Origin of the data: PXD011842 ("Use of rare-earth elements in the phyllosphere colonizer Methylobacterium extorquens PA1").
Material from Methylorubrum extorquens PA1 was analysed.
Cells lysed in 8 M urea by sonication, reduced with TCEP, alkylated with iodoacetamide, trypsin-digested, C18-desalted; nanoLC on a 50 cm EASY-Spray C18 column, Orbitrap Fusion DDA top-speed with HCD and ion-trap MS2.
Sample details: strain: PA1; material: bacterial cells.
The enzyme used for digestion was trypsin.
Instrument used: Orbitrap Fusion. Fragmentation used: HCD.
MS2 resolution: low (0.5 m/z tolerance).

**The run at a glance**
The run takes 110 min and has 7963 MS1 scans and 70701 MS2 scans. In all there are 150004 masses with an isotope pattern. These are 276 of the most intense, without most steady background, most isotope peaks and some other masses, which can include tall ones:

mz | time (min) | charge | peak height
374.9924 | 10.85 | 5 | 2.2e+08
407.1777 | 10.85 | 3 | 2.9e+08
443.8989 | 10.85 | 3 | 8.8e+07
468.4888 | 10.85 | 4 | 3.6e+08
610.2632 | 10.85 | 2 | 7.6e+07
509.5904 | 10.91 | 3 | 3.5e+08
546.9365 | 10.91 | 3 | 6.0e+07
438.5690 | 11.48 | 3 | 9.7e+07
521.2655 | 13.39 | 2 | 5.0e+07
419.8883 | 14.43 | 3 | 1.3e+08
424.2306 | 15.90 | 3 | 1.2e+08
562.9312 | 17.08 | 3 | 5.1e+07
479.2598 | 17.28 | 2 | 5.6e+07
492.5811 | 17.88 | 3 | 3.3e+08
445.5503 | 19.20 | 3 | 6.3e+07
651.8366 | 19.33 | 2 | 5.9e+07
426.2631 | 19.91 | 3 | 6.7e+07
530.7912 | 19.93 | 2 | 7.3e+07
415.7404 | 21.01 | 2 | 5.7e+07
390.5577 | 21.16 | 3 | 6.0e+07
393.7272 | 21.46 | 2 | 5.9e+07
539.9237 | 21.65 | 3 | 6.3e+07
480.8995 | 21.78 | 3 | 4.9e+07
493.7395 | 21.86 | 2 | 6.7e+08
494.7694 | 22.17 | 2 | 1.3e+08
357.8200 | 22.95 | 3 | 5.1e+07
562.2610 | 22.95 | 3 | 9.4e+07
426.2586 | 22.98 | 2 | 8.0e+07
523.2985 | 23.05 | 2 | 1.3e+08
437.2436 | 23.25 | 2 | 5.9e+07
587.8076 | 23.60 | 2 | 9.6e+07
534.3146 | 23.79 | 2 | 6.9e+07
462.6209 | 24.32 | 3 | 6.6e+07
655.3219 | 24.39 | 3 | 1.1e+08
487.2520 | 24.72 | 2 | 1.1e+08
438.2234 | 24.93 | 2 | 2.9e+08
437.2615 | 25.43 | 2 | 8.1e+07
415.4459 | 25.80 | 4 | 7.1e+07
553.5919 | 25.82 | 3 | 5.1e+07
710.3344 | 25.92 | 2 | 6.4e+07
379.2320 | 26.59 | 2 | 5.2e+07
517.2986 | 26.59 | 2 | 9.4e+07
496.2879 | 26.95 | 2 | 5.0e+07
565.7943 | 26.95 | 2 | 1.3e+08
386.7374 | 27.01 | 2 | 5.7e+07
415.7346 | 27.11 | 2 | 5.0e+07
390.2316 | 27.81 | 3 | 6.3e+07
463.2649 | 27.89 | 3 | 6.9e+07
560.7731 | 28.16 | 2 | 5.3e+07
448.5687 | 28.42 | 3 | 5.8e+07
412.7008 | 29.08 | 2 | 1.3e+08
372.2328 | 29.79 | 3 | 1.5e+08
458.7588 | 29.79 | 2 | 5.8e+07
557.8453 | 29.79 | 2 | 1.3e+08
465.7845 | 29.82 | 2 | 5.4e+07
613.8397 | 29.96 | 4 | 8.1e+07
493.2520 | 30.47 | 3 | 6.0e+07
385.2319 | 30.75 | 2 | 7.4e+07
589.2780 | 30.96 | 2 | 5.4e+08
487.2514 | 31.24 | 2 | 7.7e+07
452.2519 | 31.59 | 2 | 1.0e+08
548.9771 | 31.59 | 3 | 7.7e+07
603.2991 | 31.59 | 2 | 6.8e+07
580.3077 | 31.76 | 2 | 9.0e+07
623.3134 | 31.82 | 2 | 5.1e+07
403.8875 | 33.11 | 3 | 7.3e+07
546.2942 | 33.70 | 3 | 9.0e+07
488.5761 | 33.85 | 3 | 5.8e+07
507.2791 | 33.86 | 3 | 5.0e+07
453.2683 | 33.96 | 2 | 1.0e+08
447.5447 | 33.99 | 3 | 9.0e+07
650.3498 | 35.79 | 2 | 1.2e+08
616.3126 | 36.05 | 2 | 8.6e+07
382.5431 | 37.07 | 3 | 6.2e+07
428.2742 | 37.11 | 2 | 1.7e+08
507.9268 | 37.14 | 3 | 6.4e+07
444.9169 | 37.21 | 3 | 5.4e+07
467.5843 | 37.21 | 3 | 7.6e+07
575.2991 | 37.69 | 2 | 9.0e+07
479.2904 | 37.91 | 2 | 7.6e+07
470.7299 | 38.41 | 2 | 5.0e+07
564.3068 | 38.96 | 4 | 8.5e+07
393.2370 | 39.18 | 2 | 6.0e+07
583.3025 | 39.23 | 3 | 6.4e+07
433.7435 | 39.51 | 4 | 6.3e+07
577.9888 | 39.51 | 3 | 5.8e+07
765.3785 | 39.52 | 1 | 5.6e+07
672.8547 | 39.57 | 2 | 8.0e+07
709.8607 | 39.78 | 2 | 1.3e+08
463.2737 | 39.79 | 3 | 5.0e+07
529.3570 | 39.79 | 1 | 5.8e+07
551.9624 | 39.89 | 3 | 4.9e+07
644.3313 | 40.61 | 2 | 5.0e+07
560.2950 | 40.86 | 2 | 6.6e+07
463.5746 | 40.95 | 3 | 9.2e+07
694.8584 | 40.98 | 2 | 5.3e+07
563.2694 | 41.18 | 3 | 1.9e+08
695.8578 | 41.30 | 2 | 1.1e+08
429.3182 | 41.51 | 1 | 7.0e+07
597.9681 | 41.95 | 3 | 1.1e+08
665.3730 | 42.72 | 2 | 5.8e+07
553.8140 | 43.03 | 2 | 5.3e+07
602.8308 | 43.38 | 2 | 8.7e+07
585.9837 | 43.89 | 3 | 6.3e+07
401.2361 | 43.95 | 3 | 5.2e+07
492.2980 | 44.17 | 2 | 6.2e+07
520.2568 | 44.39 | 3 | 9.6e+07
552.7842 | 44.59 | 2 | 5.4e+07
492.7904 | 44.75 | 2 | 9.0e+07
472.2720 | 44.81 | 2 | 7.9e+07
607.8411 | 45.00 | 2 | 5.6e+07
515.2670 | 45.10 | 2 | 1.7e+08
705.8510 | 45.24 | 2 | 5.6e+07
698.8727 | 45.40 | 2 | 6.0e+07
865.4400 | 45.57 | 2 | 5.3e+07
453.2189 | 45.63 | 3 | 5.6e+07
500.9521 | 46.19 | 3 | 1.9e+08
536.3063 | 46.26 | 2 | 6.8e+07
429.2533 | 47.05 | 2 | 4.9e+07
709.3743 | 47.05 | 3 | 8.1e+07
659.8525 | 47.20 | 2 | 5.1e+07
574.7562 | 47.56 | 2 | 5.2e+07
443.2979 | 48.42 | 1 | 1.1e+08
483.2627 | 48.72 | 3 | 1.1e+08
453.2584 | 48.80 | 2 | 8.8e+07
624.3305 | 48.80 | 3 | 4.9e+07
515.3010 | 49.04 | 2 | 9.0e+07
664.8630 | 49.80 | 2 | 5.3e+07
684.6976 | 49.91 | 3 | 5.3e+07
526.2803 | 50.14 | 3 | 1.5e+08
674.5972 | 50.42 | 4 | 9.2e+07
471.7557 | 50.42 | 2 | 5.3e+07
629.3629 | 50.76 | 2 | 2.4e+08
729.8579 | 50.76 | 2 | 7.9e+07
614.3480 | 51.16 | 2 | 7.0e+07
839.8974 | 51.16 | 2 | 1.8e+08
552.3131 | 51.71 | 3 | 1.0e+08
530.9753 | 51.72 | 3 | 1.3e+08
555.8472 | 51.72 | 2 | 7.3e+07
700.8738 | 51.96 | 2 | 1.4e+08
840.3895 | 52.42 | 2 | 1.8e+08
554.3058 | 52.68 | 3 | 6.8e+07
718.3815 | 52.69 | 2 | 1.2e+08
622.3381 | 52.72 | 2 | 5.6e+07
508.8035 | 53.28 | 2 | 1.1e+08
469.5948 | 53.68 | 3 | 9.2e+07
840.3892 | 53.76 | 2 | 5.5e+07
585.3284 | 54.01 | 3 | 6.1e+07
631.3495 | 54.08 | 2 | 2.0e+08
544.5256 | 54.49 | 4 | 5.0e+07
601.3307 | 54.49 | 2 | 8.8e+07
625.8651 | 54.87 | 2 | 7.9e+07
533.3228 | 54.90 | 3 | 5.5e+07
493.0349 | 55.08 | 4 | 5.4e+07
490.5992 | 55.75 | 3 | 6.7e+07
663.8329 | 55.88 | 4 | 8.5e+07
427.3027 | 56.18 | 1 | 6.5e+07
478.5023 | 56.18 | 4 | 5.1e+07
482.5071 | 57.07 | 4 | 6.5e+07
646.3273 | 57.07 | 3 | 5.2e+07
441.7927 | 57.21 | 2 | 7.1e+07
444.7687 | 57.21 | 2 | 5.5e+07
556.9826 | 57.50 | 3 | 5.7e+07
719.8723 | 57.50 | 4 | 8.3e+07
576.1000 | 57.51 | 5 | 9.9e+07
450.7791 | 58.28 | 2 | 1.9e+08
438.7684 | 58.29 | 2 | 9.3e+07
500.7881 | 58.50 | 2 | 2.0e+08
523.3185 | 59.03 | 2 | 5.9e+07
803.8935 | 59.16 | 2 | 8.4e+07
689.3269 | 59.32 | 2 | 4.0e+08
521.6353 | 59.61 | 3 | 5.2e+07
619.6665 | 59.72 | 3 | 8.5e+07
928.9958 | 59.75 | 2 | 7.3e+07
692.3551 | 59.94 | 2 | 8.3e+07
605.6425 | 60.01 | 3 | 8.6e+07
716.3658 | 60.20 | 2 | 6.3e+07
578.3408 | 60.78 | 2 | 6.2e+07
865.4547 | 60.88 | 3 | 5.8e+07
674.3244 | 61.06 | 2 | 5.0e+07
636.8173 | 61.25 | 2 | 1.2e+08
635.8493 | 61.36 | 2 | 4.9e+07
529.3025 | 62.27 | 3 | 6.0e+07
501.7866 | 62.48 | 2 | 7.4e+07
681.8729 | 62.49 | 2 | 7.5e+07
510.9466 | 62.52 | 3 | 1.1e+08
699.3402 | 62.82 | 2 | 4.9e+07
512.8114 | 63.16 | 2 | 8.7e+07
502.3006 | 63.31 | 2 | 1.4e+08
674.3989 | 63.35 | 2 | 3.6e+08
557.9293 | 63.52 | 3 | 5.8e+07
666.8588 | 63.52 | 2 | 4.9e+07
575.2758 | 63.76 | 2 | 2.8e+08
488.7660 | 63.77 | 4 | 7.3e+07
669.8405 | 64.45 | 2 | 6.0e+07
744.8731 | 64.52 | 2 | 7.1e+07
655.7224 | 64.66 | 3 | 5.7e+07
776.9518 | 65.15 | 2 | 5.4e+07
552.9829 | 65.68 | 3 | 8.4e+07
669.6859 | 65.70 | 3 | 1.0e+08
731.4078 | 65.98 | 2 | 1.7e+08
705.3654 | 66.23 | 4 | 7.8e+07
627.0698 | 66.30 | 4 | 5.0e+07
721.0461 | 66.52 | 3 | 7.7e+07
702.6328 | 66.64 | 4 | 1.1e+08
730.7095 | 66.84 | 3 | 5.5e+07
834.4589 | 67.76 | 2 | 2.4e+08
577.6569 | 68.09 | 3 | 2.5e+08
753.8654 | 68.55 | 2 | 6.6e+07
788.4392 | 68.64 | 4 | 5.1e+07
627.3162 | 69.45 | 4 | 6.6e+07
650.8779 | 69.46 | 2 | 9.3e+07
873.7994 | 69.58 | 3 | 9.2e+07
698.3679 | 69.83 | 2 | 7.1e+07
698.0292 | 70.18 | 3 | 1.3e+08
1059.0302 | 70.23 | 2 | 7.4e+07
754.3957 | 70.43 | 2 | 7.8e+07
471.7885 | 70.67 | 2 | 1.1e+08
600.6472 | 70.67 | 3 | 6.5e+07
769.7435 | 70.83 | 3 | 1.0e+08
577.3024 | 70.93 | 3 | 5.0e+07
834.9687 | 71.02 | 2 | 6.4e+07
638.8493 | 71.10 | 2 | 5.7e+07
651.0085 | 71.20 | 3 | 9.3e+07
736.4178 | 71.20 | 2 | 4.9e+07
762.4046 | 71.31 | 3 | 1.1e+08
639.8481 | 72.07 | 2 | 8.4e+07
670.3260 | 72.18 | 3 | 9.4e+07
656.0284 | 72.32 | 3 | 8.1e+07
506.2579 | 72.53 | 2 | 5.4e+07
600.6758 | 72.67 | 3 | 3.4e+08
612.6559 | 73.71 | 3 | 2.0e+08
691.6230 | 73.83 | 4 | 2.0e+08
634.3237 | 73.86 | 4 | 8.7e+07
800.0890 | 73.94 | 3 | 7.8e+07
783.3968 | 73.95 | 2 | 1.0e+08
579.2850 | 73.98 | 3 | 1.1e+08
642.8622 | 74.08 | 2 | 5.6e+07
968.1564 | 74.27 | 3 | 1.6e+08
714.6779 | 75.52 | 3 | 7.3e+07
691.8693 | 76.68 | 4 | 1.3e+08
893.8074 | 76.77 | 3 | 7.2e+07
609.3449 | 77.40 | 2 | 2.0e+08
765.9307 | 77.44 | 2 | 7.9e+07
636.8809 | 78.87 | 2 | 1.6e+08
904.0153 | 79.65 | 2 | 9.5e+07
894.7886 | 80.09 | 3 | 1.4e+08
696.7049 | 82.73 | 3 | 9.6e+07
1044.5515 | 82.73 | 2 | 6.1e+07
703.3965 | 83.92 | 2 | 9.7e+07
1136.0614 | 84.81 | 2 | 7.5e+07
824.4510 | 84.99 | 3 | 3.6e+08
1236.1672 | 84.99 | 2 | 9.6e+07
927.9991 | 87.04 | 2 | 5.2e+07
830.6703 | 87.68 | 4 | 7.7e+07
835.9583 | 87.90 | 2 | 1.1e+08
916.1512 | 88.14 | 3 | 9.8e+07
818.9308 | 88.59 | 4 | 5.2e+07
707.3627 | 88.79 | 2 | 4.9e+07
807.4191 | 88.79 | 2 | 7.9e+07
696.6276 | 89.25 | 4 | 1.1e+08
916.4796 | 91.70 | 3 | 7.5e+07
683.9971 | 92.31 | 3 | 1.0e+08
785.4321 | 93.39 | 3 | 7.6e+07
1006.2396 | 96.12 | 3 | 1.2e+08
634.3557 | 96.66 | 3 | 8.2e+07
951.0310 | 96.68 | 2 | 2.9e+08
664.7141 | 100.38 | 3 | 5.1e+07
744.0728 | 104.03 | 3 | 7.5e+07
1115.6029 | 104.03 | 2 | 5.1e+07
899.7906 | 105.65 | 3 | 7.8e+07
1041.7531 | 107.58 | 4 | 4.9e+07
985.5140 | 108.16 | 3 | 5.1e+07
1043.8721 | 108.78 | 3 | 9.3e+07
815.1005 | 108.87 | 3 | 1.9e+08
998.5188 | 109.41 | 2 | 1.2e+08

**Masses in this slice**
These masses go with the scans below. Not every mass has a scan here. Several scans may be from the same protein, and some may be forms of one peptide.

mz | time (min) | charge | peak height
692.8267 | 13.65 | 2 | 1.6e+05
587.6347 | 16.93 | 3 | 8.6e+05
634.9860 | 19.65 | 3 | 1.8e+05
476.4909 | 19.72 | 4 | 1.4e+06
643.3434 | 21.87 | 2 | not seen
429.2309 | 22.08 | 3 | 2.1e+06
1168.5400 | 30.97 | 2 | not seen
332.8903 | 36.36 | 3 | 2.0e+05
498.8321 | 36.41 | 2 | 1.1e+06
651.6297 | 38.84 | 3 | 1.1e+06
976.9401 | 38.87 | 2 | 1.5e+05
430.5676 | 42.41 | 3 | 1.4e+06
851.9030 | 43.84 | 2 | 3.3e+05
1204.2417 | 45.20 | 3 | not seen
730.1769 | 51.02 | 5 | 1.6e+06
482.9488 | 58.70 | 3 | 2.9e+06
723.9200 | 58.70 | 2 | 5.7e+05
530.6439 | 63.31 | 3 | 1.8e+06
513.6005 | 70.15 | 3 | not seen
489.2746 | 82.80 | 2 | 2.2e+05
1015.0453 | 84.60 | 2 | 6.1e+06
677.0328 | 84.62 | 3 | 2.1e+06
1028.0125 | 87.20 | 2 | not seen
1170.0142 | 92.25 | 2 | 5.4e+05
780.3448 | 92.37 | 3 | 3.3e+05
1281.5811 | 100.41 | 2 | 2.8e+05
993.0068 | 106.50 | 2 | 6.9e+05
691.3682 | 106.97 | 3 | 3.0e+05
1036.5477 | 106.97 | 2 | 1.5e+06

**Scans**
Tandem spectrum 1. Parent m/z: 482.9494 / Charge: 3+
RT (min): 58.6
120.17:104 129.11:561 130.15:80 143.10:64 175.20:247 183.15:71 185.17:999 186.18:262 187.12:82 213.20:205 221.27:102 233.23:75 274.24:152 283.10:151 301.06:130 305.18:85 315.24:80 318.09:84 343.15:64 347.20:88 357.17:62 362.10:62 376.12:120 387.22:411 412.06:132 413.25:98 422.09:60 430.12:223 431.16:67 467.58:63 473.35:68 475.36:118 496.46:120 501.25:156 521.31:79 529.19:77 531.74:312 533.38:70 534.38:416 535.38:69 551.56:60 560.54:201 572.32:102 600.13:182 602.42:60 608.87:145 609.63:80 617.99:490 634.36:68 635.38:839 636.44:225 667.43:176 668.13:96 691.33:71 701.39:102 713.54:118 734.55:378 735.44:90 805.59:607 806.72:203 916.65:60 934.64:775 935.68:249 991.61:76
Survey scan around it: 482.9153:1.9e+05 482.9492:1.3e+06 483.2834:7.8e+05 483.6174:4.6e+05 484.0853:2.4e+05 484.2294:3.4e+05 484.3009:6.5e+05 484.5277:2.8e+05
Assigned peaks: a2 = 185.17; y5 = 635.38; y8 = 934.64; y7 = 805.59; y11++ = 617.99; y4 = 534.38; y3 = 387.22; y6 = 734.55; y9++ = 531.74; y8 13C = 935.68; y1 = 175.20; y5 13C = 636.44; b2 = 213.20; y7 13C = 806.72; y10++ = 560.54; y12++ = 667.43; y2 = 274.24; y11-H2O++ = 608.87; b7 = 713.54; immonium F = 120.17; y6 13C = 735.44; y4 13C = 535.38; y10-H2O++ = 551.56; y8-H2O = 916.65
Suggested sequence: IVDGKEAVTFLVR [firm, 99%]
From: Dihydrolipoyllysine-residue succinyltransferase component of 2-oxoglutarate dehydrogenase complex (odhB, A0AAX3WJI1, Methylorubrum extorquens)

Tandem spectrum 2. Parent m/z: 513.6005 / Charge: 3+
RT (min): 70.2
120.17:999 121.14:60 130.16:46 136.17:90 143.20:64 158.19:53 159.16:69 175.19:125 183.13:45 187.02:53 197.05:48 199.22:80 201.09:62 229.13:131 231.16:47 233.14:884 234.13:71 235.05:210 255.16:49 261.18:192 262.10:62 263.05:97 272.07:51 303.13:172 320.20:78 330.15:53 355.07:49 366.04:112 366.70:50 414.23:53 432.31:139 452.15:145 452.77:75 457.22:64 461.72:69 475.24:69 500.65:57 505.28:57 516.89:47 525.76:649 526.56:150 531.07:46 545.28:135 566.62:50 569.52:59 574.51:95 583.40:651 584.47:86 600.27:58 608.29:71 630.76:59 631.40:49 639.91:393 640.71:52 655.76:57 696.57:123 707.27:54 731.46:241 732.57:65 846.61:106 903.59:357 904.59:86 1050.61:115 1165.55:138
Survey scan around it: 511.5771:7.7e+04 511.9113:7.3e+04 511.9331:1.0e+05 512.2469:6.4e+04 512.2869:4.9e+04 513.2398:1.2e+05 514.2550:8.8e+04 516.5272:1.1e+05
Assigned peaks: immonium F = 120.17; a2 = 233.14; y10++ = 583.40; y9++ = 525.76; y11++ = 639.91; y8 = 903.59; y6 = 731.46; b2 = 261.18; y2 = 303.13; y8++ = 452.15; y3 = 432.31; y10 = 1165.55; y4 or b10-H2O++ = 545.28; y1 = 175.19; y12++ = 696.57; y9 = 1050.61; y6++ = 366.04; y7 = 846.61; y10-H2O++ = 574.51; y8 13C = 904.59; y6 13C = 732.57; y1-NH3 = 158.19; y9-H2O++ = 516.89
Suggested sequence: FLIDFGDGELEKR [firm, 99%]
From: a variant or close relative of Glucans biosynthesis protein G (KEC54_11690, A0AAX3WL59, Methylorubrum extorquens)

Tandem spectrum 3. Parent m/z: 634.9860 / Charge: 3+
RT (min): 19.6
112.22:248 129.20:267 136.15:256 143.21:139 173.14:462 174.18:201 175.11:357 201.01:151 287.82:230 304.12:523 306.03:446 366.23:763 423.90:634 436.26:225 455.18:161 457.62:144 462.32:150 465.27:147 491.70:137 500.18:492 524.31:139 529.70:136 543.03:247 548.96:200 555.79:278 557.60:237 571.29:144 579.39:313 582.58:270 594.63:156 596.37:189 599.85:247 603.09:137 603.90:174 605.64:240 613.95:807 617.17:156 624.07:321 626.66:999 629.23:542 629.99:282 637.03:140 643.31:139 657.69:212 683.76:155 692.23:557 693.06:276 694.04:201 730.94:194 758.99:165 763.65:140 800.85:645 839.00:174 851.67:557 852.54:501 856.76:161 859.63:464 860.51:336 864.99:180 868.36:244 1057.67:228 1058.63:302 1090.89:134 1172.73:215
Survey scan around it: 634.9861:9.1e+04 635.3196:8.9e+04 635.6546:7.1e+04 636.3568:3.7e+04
Assigned peaks: y6++ = 366.23; b16++ = 800.85; parent-H2O+++ = 629.23; y2 = 304.12; y1 = 175.11; y16+++ = 579.39; y9 = 1058.63; y16++ = 868.36; b11 = 1057.67; b12 = 1172.73; y12++ or b14++ = 657.69; b17++ = 864.99; y13+++ = 462.32; y4-H2O or b17-H2O+++ = 571.29; y5-NH3 = 643.31; y9++ or b11++ = 529.70
Suggested sequence: APPPRAPSAPDDAAREER [good, 90%]
From: Dihydrolipoyllysine-residue succinyltransferase component of 2-oxoglutarate dehydrogenase complex (odhB, A0AAX3WJI1, Methylorubrum extorquens)

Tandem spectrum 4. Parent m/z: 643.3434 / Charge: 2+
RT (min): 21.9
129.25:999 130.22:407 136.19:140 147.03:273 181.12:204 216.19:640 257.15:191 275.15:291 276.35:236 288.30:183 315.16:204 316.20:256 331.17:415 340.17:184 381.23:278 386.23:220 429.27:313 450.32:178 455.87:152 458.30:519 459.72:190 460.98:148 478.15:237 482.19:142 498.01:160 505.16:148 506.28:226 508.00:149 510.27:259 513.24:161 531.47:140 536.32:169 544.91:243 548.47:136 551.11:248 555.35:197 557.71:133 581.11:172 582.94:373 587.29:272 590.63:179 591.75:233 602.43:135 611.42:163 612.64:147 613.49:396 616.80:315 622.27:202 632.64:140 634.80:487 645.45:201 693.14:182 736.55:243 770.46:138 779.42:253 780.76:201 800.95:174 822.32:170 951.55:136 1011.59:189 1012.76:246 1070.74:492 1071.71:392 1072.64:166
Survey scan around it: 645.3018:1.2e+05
Assigned peaks: b2 = 216.19; y8 = 1070.74; y8 13C = 1071.71; y2 = 275.15; y1 = 147.03; y6 = 779.42; y4 = 551.11; y3-H2O = 386.23; b5 = 622.27; y2-H2O = 257.15; b8 = 1011.59; immonium Y = 136.19
Suggested sequence: SQYKDIFEKK [firm, 98%]
From: Dihydrolipoyllysine-residue succinyltransferase component of 2-oxoglutarate dehydrogenase complex (odhB, A0AAX3WJI1, Methylorubrum extorquens)

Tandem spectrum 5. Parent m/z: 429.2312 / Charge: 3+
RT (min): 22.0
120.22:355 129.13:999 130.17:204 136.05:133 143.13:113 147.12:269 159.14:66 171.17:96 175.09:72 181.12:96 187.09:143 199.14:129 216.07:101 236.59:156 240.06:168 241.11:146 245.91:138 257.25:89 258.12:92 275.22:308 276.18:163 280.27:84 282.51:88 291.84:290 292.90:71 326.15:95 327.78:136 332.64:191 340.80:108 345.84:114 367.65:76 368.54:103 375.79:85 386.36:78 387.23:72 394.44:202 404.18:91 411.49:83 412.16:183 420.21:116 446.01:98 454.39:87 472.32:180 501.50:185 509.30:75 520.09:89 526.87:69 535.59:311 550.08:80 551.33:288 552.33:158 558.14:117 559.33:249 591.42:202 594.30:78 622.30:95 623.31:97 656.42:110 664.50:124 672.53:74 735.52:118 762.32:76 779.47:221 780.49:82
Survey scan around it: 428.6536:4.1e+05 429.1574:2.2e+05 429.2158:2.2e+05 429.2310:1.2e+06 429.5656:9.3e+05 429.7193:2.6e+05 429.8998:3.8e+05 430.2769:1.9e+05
The same neutral mass as scan 4, at another charge and at about the same time. Shared peaks include scan 4's b2, b5, y1, y2, y4 and y6.
Assigned peaks: y1-H2O = 129.13; immonium F = 120.22; y8++ = 535.59; y2 = 275.22; y4 = 551.33; y1 = 147.12; y6 = 779.47; y5++ = 332.64; immonium Y = 136.05; y5 = 664.50; b6 = 735.52; b6++ = 368.54; b2 = 216.07; b5 = 622.30; y3 = 404.18; y2-H2O = 257.25; y7++ = 454.39; y6 13C = 780.49; y3-H2O = 386.36; y6-NH3 = 762.32; y8-H2O++ = 526.87
Suggested sequence: SQYKDIFEKK [firm, 99%]
From: Dihydrolipoyllysine-residue succinyltransferase component of 2-oxoglutarate dehydrogenase complex (odhB, A0AAX3WJI1, Methylorubrum extorquens)

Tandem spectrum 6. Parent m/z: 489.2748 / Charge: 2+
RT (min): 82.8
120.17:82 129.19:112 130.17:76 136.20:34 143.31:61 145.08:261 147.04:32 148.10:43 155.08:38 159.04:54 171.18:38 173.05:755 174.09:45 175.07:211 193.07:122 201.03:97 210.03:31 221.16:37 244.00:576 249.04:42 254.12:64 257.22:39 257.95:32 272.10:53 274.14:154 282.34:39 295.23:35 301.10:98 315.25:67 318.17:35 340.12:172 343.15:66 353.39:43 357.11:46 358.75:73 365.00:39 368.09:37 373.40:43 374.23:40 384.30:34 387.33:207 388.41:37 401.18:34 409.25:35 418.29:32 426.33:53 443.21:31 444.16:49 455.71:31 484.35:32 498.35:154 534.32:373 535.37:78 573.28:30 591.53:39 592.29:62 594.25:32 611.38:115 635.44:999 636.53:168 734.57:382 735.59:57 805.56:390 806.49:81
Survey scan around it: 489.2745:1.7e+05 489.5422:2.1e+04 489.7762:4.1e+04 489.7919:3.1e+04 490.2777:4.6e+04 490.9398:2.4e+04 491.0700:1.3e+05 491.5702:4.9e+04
Relative to scan 1, this peptide measures about 469.29 Da lighter. The peaks in common include scan 1's y1, y2, y3, y4, y5, y6 and y7. Moved by the same mass: scan 1's b7 to 244.00 (b2 here).
Assigned peaks: y5 = 635.44; b1 = 173.05; b2 = 244.00; y7 = 805.56; y6 = 734.57; y4 = 534.32; a1 = 145.08; y1 = 175.07; y3 = 387.33; y5 13C = 636.53; y2 = 274.14; immonium F = 120.17; y7 13C = 806.49; y4 13C = 535.37; a3 = 315.25; b3 = 343.15; y6 13C = 735.59; b4-H2O = 426.33; b4 = 444.16; y2-NH3 = 257.22; y3 13C = 388.41; b5-H2O = 573.28
Suggested sequence: [Carbamyl]-EAVTFLVR [good, 90%]
From: Dihydrolipoyllysine-residue succinyltransferase component of 2-oxoglutarate dehydrogenase complex (odhB, A0AAX3WJI1, Methylorubrum extorquens)

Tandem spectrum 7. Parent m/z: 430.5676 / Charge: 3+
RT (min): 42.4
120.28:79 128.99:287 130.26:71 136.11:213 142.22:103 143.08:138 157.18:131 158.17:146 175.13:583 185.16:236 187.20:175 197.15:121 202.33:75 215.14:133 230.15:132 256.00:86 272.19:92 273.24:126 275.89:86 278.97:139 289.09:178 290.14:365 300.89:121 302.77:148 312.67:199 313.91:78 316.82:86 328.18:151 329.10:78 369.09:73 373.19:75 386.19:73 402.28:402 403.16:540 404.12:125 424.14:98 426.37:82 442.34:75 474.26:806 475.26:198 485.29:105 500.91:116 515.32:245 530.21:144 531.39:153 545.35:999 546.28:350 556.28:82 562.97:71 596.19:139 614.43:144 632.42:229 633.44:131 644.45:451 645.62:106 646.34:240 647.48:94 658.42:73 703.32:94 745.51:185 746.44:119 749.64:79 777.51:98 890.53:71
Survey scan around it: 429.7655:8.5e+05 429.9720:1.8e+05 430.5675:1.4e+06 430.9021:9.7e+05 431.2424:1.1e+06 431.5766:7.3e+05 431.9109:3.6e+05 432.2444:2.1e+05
Assigned peaks: y5 = 545.35; y4 = 474.26; y1 = 175.13; y3 = 403.16; y2 = 290.14; y5 13C = 546.28; b6 = 632.42; y4 13C = 475.26; b7 = 745.51; y3 13C = 404.12; b10++ = 500.91; y2-H2O = 272.19; b6++ = 316.82; y3++ = 202.33; b7++ = 373.19; y6 = 658.42
Suggested sequence: VTKGDMLAAIDR [firm, 99%]
From: Dihydrolipoyllysine-residue succinyltransferase component of 2-oxoglutarate dehydrogenase complex (odhB, A0AAX3WJI1, Methylorubrum extorquens)

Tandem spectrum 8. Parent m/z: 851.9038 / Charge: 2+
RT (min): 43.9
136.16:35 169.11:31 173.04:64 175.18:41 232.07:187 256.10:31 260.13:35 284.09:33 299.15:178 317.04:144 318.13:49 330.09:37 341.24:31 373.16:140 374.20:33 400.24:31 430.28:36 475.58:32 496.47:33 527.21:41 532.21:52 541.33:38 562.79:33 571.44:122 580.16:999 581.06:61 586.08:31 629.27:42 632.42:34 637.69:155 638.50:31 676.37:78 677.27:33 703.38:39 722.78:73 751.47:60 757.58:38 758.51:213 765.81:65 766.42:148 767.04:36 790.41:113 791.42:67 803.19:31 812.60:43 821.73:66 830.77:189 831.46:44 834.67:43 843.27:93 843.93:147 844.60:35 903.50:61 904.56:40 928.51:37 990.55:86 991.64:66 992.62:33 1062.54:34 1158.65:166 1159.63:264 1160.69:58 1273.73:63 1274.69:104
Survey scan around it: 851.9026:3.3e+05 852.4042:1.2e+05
Assigned peaks: y12++ = 580.16; a2 or y2 = 232.07; b3-H2O = 299.15; y12 = 1158.65; y13++ = 637.69; b3 = 317.04; y8 = 790.41; parent-H2O++ = 843.27; y10 = 990.55; y7 = 676.37; y8 13C = 791.42; y10 13C = 991.64; b1 = 173.04; y13 = 1273.73; y9 = 903.50; y5 = 532.21; b5-H2O = 527.21; y1 = 175.18; y9 13C = 904.56; y3-NH3 = 330.09; b4 = 430.28; b2 = 260.13; y7 13C = 677.27
Suggested sequence: [Carbamyl]-ESGIDPASLNGSGKDGR [good, 90%]
From: Dihydrolipoyllysine-residue succinyltransferase component of 2-oxoglutarate dehydrogenase complex (odhB, A0AAX3WJI1, Methylorubrum extorquens)

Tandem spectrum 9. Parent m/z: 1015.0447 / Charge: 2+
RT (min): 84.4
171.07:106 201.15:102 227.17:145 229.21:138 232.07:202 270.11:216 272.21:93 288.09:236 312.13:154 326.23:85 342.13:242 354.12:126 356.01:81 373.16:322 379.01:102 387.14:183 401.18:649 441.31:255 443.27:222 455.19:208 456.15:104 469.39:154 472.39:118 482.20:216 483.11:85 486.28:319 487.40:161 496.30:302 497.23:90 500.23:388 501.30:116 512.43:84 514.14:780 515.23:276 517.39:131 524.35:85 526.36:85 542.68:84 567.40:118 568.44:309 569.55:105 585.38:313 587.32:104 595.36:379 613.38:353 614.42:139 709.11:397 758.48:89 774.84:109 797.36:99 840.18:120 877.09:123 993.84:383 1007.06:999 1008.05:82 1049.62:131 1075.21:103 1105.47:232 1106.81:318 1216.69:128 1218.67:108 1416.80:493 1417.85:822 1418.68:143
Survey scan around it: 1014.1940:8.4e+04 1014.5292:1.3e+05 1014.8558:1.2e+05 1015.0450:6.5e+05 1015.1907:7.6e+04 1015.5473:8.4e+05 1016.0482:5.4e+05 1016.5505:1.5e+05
Assigned peaks: b5 = 514.14; b4 = 401.18; y14 = 1416.80; y14++ = 709.11; y5-NH3 = 500.23; b6-H2O = 595.36; b6 = 613.38; a4 = 373.16; a5 = 486.28; a6 = 585.38; b5-H2O = 496.30; b5 13C = 515.23; b3 = 288.09; y11 = 1105.47; b3-H2O = 270.11; y2 = 232.07; b6 13C = 614.42; y5 = 517.39; y5-NH3 13C = 501.30; y12 = 1218.67; b5-H2O 13C = 497.23; y15++ = 758.48
Suggested sequence: ATDILVPTLGESVSEATIGR [good, 90%]
From: Dihydrolipoyllysine-residue succinyltransferase component of 2-oxoglutarate dehydrogenase complex (odhB, A0AAX3WJI1, Methylorubrum extorquens)

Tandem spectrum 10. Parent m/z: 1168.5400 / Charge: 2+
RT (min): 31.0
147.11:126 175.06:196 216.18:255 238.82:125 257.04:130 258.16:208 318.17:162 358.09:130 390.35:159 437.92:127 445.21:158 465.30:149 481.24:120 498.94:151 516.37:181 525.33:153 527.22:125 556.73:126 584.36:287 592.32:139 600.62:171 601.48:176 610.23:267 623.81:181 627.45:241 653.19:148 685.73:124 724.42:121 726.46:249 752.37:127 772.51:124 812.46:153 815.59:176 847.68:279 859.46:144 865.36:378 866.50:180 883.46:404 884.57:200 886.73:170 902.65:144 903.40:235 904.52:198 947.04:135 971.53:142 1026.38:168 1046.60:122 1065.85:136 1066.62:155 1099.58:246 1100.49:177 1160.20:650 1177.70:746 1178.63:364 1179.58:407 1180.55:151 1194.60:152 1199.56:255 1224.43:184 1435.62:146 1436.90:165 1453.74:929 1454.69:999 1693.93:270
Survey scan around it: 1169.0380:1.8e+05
Assigned peaks: y15 13C = 1454.69; y15 = 1453.74; b10 = 883.46; b10-H2O = 865.36; y5 = 584.36; b2 = 216.18; y7 = 726.46; y11 = 1099.58; b7-NH3 = 627.45; y2-NH3 = 258.16; b10 13C = 884.57; b6 = 516.37; y11 13C = 1100.49; y3 = 390.35; b9 = 812.46; y9 = 971.53; y1 = 147.11; y4 = 527.22; b8-NH3 = 724.42
Suggested sequence: NTAGGDQPAAPGTVGAMNAAGHDQK [good, 90%]
From: Exopolysaccharide production protein YjbE (BK022_15175, A0A1S1P7Y3, Methylorubrum extorquens)

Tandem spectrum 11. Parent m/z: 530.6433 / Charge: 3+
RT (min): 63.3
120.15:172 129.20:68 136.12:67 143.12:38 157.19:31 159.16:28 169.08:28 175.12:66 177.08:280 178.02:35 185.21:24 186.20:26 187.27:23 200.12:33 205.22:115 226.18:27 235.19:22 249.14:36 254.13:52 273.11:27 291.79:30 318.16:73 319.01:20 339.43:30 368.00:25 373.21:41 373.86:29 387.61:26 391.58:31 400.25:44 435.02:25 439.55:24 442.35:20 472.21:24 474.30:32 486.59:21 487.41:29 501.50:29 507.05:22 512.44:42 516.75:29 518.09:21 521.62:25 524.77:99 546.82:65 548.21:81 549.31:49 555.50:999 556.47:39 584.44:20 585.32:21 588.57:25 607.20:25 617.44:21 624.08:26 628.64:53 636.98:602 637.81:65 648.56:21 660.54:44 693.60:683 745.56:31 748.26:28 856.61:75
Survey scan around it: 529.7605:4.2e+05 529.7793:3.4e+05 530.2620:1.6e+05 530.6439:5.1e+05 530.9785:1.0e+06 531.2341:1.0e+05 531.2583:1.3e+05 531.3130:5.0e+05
Assigned peaks: y10++ = 555.50; y12++ = 693.60; y11++ = 636.98; a2 = 177.08; immonium F = 120.15; b2 = 205.22; parent-H2O+++ = 524.77; y8 = 856.61; b3 = 318.16; immonium Y = 136.12; y1 = 175.12; y6 = 660.54; y4 = 474.30
Suggested sequence: GFLYPRPVSVSLVR [firm, 99%]
From: Glucans biosynthesis protein G (KEC54_11690, A0AAX3WL59, Methylorubrum extorquens)

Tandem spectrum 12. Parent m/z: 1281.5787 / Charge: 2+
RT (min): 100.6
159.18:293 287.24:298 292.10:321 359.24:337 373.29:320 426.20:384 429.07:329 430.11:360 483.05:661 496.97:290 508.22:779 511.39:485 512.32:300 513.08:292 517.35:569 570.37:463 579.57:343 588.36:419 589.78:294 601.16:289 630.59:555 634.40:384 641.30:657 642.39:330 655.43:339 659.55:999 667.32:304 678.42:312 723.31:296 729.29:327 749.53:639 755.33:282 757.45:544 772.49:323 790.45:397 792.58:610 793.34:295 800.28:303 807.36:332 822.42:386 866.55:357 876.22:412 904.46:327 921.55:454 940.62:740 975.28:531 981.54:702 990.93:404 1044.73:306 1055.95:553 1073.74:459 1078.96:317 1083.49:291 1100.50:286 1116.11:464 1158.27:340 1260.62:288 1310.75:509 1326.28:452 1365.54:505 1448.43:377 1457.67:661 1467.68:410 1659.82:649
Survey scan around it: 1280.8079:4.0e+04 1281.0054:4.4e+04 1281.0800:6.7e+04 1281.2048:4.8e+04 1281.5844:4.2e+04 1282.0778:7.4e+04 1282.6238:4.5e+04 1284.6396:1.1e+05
Assigned peaks: y4 = 508.22; y9 = 981.54; y13 = 1457.67; b7-H2O = 641.30; y15 = 1659.82; b5 = 517.35; y12 = 1310.75; b6-H2O = 570.37; b6 = 588.36; b8 = 790.45; y8 = 866.55; y3-H2O = 359.24; b7-H2O 13C = 642.39; b8-H2O = 772.49; y6 = 678.42; b3 = 287.24; b2 = 159.18
Suggested sequence: SAQETAAMLTTFN[Deamidated]DVDMGAVMAMR [fair, 80%]; alternatively SAQETAAMLTTFNDVDMGAVMAMR picked at isotope +1 [speculative, 5%]
From: Dihydrolipoyllysine-residue succinyltransferase component of 2-oxoglutarate dehydrogenase complex (odhB, A0AAX3WJI1, Methylorubrum extorquens)

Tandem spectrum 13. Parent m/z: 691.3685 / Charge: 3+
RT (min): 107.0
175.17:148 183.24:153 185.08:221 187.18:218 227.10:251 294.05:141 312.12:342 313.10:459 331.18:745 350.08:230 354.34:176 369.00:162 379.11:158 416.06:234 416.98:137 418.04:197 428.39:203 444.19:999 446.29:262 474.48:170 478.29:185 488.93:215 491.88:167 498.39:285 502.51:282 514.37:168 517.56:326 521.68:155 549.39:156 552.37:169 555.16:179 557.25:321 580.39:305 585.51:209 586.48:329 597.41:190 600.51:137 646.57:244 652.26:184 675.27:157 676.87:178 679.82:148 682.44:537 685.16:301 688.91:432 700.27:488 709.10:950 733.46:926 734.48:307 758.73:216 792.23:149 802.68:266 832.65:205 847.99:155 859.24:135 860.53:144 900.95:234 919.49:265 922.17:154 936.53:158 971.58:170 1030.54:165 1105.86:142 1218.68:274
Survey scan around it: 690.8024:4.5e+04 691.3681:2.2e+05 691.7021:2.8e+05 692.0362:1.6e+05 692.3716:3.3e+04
Relative to scan 9, this peptide measures about 43.01 Da heavier. Recurring here: that scan's y12, y14++ and y15++. Moved by the same mass: that scan's b3 to 331.18, b4 to 444.19, b5 to 557.25.
Assigned peaks: b4 = 444.19; y14++ = 709.10; y7 = 733.46; b3 = 331.18; b3-H2O = 313.10; b5 = 557.25; y7 13C = 734.48; y12 = 1218.68; y9 = 919.49; y4 = 446.29; y15++ = 758.73; y10-H2O = 1030.54; y1 = 175.17
Suggested sequence: [Carbamyl]-ATDILVPTLGESVSEATIGR [good, 90%]
From: Dihydrolipoyllysine-residue succinyltransferase component of 2-oxoglutarate dehydrogenase complex (odhB, A0AAX3WJI1, Methylorubrum extorquens)

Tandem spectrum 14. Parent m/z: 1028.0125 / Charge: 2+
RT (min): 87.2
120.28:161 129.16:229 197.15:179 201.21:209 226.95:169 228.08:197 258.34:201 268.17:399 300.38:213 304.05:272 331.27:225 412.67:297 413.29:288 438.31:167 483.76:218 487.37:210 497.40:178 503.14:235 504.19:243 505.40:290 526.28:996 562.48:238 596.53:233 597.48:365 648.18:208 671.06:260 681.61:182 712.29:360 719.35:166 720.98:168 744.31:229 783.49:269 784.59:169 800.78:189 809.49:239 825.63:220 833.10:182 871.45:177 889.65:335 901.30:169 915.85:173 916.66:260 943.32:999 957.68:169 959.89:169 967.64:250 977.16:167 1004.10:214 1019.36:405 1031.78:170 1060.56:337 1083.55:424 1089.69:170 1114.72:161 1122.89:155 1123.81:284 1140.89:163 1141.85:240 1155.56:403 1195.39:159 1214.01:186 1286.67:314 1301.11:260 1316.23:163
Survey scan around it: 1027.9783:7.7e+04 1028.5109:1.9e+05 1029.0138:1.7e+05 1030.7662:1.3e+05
Assigned peaks: y17++ = 943.32; y4 = 526.28; parent-H2O++ = 1019.36; y10 = 1155.56; b3 = 268.17; y6 = 712.29; y11 = 1286.67; y14++ = 809.49; b5 = 438.31
Suggested sequence: AVPVAEAMMAC[Carbamidomethyl]VLADHTLR [good, 90%]
From: Chorismate synthase (aroC, A9W6U7, Methylorubrum extorquens)

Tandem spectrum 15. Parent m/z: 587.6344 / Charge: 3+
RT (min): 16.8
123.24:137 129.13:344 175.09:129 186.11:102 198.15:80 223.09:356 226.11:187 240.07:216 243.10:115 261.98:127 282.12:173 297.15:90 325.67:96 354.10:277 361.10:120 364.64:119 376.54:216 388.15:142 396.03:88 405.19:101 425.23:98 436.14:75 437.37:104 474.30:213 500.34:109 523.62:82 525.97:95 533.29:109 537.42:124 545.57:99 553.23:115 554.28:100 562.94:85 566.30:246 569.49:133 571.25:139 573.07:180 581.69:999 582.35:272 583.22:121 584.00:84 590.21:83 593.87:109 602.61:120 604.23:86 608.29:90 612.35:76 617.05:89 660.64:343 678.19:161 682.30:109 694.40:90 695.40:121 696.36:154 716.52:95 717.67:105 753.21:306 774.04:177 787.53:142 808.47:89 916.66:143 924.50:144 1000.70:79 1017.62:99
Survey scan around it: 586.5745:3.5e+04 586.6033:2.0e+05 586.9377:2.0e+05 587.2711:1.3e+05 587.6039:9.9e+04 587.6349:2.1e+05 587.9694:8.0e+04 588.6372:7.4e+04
Assigned peaks: parent-H2O+++ = 581.69; b2++ = 129.13; y12++ = 660.64; y14++ = 753.21; y4 = 474.30; y13++ = 696.36; y8 = 916.66; y7 = 787.53; y1 = 175.09; y3 = 361.10; y9 = 1017.62; b4-NH3 = 425.23; y6 = 716.52; y11++ = 617.05; b10++ = 523.62; y9-NH3 = 1000.70
Suggested sequence: QQNASSKTEANQLSVR [firm, 99%]
From: Zinc metallopeptidase (KEC54_23785, A0A1P8QPA7, Methylorubrum extorquens)

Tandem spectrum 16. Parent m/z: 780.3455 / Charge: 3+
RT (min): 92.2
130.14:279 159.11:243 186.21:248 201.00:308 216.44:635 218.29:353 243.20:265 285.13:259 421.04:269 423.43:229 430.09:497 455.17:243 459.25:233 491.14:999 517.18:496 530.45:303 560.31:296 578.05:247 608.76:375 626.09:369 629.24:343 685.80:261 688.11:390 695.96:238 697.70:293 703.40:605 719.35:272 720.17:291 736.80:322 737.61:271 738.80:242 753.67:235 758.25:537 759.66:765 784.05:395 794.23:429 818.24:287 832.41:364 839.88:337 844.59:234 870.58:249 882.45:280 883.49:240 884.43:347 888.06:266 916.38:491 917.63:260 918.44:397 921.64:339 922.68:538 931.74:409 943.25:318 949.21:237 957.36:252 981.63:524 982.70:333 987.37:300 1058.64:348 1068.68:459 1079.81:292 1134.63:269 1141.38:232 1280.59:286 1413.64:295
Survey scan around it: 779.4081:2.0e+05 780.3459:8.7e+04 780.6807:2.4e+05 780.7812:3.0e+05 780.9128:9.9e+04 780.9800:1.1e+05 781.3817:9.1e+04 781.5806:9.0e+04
Assigned peaks: b5 = 703.40; y8 = 981.63; y4 = 430.09; b4 = 517.18; b6 = 832.41; y2 = 218.29; y7 = 884.43; y8 13C = 982.70; y11 = 1280.59; y1-NH3 = 130.14; y6-H2O or b12-H2O++ = 719.35; immonium W = 159.11
Suggested sequence: TNWDWEQVGQNPFFC[Carbamidomethyl]PDAK [firm, 99%]
From: Chorismate synthase (aroC, A9W6U7, Methylorubrum extorquens)

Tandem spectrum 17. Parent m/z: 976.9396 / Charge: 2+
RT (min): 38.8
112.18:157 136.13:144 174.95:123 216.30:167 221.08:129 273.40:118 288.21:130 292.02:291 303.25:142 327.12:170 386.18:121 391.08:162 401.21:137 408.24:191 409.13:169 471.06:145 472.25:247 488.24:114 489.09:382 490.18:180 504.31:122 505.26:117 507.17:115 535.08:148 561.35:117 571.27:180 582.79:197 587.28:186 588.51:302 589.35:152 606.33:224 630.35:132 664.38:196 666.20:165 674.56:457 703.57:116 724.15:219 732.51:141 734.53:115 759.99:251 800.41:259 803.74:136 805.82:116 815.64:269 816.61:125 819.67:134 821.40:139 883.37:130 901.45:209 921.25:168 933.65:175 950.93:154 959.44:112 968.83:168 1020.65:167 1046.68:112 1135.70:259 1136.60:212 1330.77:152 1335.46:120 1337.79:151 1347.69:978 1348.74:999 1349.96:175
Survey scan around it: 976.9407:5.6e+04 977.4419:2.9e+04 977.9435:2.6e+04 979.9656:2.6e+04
Assigned peaks: y12 13C = 1348.74; y12 = 1347.69; y12++ or b13++ = 674.56; y10 = 1135.70; y7 or b8-H2O = 800.41; y5 or b6 = 606.33; y13++ = 724.15; y10 13C = 1136.60; y8 = 901.45; a4 = 408.24; y17++ = 933.65; immonium Y = 136.13; y2 = 303.25; b5 = 507.17
Suggested sequence: SQGYAVPDSFTHGSSEQR [firm, 99%]
From: Zinc metallopeptidase (KEC54_23785, A0A1P8QPA7, Methylorubrum extorquens)

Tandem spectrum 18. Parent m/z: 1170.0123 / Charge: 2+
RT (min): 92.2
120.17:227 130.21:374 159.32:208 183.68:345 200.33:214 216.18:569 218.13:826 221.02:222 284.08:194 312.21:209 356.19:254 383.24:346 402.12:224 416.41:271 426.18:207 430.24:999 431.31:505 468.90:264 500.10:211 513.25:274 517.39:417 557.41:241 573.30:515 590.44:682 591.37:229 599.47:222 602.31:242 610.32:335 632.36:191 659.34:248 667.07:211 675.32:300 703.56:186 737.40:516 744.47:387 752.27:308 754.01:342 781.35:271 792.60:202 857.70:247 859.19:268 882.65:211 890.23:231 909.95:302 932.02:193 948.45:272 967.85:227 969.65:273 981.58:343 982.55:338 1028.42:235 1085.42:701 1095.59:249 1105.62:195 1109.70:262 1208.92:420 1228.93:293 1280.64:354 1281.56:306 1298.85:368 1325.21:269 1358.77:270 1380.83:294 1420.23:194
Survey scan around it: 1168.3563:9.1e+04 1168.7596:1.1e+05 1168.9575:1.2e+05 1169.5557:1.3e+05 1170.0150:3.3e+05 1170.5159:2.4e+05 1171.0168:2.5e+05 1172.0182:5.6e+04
The same neutral mass as scan 16, in a different charge state and at about the same time. Recurring here: that scan's b4, b5, y2, y4, y8 and y11.
Assigned peaks: y4 = 430.24; y2 = 218.13; y5 = 590.44; b2 = 216.18; y6 = 737.40; b4 = 517.39; y11 = 1280.64; y8 = 981.58; y11 13C = 1281.56; a5 = 675.32; y16++ = 969.65; b11 = 1358.77; y9 = 1095.59; y5 13C = 591.37; immonium F = 120.17; b3 = 402.12; y2-H2O = 200.33; b4-NH3 = 500.10; immonium W = 159.32; b5 = 703.56
Suggested sequence: TNWDWEQVGQNPFFC[Carbamidomethyl]PDAK [firm, 99%]
From: Chorismate synthase (aroC, A9W6U7, Methylorubrum extorquens)

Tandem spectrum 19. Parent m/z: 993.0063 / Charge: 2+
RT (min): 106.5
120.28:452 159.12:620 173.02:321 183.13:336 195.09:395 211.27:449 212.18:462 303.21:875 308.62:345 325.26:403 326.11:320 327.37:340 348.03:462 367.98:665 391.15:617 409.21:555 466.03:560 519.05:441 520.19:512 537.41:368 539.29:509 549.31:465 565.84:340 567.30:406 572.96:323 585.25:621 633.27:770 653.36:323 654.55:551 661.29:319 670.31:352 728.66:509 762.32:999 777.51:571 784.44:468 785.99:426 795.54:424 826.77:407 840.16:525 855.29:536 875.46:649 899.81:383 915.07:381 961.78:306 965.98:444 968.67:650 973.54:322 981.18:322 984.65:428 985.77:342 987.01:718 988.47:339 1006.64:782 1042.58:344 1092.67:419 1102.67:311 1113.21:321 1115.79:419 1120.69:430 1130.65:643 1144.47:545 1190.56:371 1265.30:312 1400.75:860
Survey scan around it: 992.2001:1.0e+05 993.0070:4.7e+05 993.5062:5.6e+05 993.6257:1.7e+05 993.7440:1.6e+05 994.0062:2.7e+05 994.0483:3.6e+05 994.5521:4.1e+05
Assigned peaks: y6 = 762.32; y2 = 303.21; y12 = 1400.75; y8 = 1006.64; y5 = 633.27; y7 = 875.46; b6 = 585.25; b4-H2O = 409.21; b8 = 795.54; b6-H2O = 567.30; y10 = 1190.56
Suggested sequence: [Gln->pyro-Glu]-QLTTGTPIALMIENTDQR [firm, 99%]
From: Chorismate synthase (aroC, A9W6U7, Methylorubrum extorquens)

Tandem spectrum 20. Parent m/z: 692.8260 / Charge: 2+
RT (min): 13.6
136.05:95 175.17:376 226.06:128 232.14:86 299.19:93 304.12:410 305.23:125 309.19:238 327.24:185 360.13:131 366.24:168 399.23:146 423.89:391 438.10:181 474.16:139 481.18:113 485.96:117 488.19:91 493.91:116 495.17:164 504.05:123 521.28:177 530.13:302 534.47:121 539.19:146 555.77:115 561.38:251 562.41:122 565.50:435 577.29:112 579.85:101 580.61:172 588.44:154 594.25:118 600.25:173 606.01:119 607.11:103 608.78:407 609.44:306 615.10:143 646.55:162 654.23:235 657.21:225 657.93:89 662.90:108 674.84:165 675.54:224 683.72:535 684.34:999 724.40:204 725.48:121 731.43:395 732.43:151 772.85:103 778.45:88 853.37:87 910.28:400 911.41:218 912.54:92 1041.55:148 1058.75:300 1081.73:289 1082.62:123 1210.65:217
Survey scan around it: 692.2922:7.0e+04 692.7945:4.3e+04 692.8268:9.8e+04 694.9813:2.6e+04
Compared with scan 3, this peptide measures about 518.30 Da lighter. The peaks in common include scan 3's y1, y2, y6++ and y9. Moved by the same mass, divided by the ion's charge: scan 3's b11 to 539.19 (b6 here), b12 to 654.23 (b7 here), b17++ to 606.01 (b12++ here), y16++ to 608.78 (y11++ here).
Assigned peaks: parent-H2O++ = 683.72; y10++ = 565.50; y2 = 304.12; y11++ = 608.78; y6 = 731.43; y7++ = 423.89; y1 = 175.17; y9++ = 530.13; y9 = 1058.75; b11 = 1081.73; b4-H2O = 309.19; b7 = 654.23; b12 = 1210.65; b4 = 327.24; b6-H2O = 521.28; y6++ = 366.24; y6 13C = 732.43; y9-NH3 = 1041.55; b6 = 539.19; b11 13C = 1082.62; b12++ = 606.01; a4 = 299.19; b9-H2O = 778.45
Suggested sequence: APSAPDDAAREER [firm, 99%]
From: Dihydrolipoyllysine-residue succinyltransferase component of 2-oxoglutarate dehydrogenase complex (odhB, A0AAX3WJI1, Methylorubrum extorquens)

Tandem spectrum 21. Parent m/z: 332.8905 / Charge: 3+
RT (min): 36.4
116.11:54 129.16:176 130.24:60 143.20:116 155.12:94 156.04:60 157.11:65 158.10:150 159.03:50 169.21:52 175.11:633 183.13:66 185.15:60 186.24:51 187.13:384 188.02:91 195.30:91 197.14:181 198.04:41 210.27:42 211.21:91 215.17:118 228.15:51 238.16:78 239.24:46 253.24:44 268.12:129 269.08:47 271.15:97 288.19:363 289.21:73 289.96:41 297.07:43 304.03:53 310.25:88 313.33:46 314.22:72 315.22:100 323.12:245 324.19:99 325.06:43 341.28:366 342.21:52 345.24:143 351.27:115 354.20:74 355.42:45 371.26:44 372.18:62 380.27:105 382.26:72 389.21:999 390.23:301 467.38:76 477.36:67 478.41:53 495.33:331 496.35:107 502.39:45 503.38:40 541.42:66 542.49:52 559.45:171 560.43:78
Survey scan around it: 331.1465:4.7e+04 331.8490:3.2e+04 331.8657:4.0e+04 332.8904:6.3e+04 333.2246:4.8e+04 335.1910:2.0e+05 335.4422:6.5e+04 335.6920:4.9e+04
Assigned peaks: y3 = 389.21; y1 = 175.11; b3 = 341.28; y2 = 288.19; b5 = 495.33; y3 13C = 390.23; y5 = 559.45; y1-NH3 = 158.10; b5 13C = 496.35; y2-NH3 or y5-H2O++ = 271.15; y3++ = 195.30; y5 13C = 560.43; y1-H2O = 157.11; b2 = 228.15; y4 = 502.39; y3-H2O = 371.26
Suggested sequence: KVIPGITIR [firm, 99%]
From: Chorismate synthase (aroC, A9W6U7, Methylorubrum extorquens)

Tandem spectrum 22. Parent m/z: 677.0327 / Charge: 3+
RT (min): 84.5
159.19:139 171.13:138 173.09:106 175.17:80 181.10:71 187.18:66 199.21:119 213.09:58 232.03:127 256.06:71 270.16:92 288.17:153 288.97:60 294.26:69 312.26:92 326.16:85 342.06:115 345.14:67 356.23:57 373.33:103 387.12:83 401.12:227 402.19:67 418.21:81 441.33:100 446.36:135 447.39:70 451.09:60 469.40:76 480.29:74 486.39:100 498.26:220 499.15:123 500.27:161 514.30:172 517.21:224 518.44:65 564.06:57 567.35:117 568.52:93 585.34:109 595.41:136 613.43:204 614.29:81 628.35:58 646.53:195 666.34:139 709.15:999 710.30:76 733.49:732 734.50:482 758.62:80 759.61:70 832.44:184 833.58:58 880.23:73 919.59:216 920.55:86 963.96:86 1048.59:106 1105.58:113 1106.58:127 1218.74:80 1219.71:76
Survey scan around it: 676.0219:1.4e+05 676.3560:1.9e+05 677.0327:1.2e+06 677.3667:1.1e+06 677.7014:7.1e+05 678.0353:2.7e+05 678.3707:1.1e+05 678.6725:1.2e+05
Same neutral mass as scan 9, at another charge and at about the same time. Shared peaks include scan 9's b5, b6, y2, y5, y11, y12, y14++ and y15++.
Assigned peaks: y14++ = 709.15; y7 = 733.49; b4 = 401.12; y5 = 517.21; y9 = 919.59; b6 = 613.43; y6 = 646.53; y8 = 832.44; b5 = 514.30; y5-NH3 = 500.27; b3 = 288.17; b6-H2O = 595.41; y4 = 446.36; y2 = 232.03; y11 = 1105.58; a6 = 585.34; b2 = 173.09; y10 = 1048.59; a4 = 373.33; a5 = 486.39; b3-H2O = 270.16; y9 13C = 920.55; b6 13C = 614.29; y15++ = 758.62; y1 = 175.17; y12 = 1218.74; y12 13C = 1219.71; b4 13C = 402.19; y3 = 345.14; y8 13C = 833.58; y6-H2O = 628.35
Suggested sequence: ATDILVPTLGESVSEATIGR [firm, 99%]
From: Dihydrolipoyllysine-residue succinyltransferase component of 2-oxoglutarate dehydrogenase complex (odhB, A0AAX3WJI1, Methylorubrum extorquens)

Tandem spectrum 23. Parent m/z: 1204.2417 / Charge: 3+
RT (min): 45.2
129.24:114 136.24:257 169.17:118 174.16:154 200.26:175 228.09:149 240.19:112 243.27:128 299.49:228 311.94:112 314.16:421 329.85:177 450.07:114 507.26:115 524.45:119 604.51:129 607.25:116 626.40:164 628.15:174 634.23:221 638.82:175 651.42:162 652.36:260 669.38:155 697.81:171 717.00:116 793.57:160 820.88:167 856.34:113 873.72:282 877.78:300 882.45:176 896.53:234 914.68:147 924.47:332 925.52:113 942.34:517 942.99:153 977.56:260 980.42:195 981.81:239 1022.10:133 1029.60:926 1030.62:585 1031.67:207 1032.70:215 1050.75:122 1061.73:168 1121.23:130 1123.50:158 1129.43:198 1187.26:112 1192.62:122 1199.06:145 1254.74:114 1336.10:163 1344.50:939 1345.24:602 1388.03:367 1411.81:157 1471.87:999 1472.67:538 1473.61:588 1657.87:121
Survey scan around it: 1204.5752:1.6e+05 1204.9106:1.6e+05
Assigned peaks: y32++ = 1471.87; y29++ = 1344.50; y30++ = 1388.03; b10 = 924.47; y19++ = 873.72; b7-NH3 = 652.36; y10 = 977.56; y32+++ = 981.81; a10 or y29+++ = 896.53; y21++ = 980.42; a2 or y2-H2O = 200.26; y13++ = 638.82; b7-H2O = 651.42; b7 = 669.38; b2 = 228.09; y15++ = 717.00; y1-H2O = 129.24; b10 13C = 925.52
Suggested sequence: NLAGGQQPASPGTVGAMNN[Deamidated]VGAGQGVGNKPGSDQTSSAK [tentative, 40%]; alternatively NLAGGQQPASPGTVGAMNNVGAGQ[Deamidated]GVGNKPGSDQTSSAK [speculative, 20%]; alternatively NLAGGQQPASPGTVGAMN[Deamidated]NVGAGQGVGNKPGSDQTSSAK [speculative, 15%]; alternatively NLAGGQQPASPGTVGAMNNVGAGQGVGN[Deamidated]KPGSDQTSSAK [speculative, 10%]
From: Exopolysaccharide production protein YjbE (BK022_15175, A0A1S1P7Y3, Methylorubrum extorquens)

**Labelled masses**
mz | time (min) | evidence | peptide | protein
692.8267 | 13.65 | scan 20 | APSAPDDAAREER | odhB
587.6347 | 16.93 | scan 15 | QQNASSKTEANQLSVR | Zinc metallopeptidase (A0A1P8QPA7)
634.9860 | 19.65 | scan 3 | APPPRAPSAPDDAAREER | odhB
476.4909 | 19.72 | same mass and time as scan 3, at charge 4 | APPPRAPSAPDDAAREER | odhB
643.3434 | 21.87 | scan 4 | SQYKDIFEKK | odhB
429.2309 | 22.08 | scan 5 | SQYKDIFEKK | odhB
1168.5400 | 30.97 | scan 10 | NTAGGDQPAAPGTVGAMNAAGHDQK | Exopolysaccharide production protein YjbE (A0A1S1P7Y3)
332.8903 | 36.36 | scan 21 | KVIPGITIR | aroC
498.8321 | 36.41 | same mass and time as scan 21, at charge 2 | KVIPGITIR | aroC
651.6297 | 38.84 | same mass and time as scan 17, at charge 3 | SQGYAVPDSFTHGSSEQR | Zinc metallopeptidase (A0A1P8QPA7)
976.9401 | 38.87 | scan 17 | SQGYAVPDSFTHGSSEQR | Zinc metallopeptidase (A0A1P8QPA7)
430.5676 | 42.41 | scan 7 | VTKGDMLAAIDR | odhB
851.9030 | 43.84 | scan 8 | [Carbamyl]-ESGIDPASLNGSGKDGR | odhB
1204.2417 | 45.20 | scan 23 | NLAGGQQPASPGTVGAMNN[Deamidated]VGAGQGVGNKPGSDQTSSAK (site uncertain) | Exopolysaccharide production protein YjbE (A0A1S1P7Y3)
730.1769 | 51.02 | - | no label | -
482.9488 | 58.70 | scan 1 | IVDGKEAVTFLVR | odhB
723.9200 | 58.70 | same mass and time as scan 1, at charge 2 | IVDGKEAVTFLVR | odhB
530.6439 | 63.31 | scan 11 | GFLYPRPVSVSLVR | Glucans biosynthesis protein G (A0AAX3WL59)
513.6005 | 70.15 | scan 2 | FLIDFGDGELEKR | a variant or close relative of Glucans biosynthesis protein G (A0AAX3WL59)
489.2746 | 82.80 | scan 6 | [Carbamyl]-EAVTFLVR | odhB
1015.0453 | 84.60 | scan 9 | ATDILVPTLGESVSEATIGR | odhB
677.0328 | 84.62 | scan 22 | ATDILVPTLGESVSEATIGR | odhB
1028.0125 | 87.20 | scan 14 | AVPVAEAMMAC[Carbamidomethyl]VLADHTLR | aroC
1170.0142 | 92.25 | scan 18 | TNWDWEQVGQNPFFC[Carbamidomethyl]PDAK | aroC
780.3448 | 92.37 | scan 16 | TNWDWEQVGQNPFFC[Carbamidomethyl]PDAK | aroC
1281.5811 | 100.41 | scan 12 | SAQETAAMLTTFN[Deamidated]DVDMGAVMAMR (uncertain) | odhB
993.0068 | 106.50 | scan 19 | [Gln->pyro-Glu]-QLTTGTPIALMIENTDQR | aroC
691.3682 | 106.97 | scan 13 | [Carbamyl]-ATDILVPTLGESVSEATIGR | odhB
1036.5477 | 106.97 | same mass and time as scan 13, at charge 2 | [Carbamyl]-ATDILVPTLGESVSEATIGR | odhB

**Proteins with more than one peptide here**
- Scans 1, 3, 4, 5, 6, 7, 8, 9, 12, 13, 20 and 22: 9 peptides of Dihydrolipoyllysine-residue succinyltransferase component of 2-oxoglutarate dehydrogenase complex (odhB, A0AAX3WJI1, Methylorubrum extorquens). These scans cover residues 2-21, 154-182, 198-215, 231-264 and 415-427 of its 442 residues.
- Scans 2 and 11: 2 peptides of Glucans biosynthesis protein G (KEC54_11690, A0AAX3WL59, Methylorubrum extorquens) or of its close relatives.
- Scans 10 and 23: 2 peptides of Exopolysaccharide production protein YjbE (BK022_15175, A0A1S1P7Y3, Methylorubrum extorquens). These scans cover residues 55-118 of its 128 residues.
- Scans 14, 16, 18, 19 and 21: 4 peptides of Chorismate synthase (aroC, A9W6U7, Methylorubrum extorquens). These scans cover residues 81-98, 150-158, 172-190 and 339-357 of its 366 residues.
- Scans 15 and 17: 2 peptides of Zinc metallopeptidase (KEC54_23785, A0A1P8QPA7, Methylorubrum extorquens). These scans cover residues 198-213 and 260-277 of its 301 residues.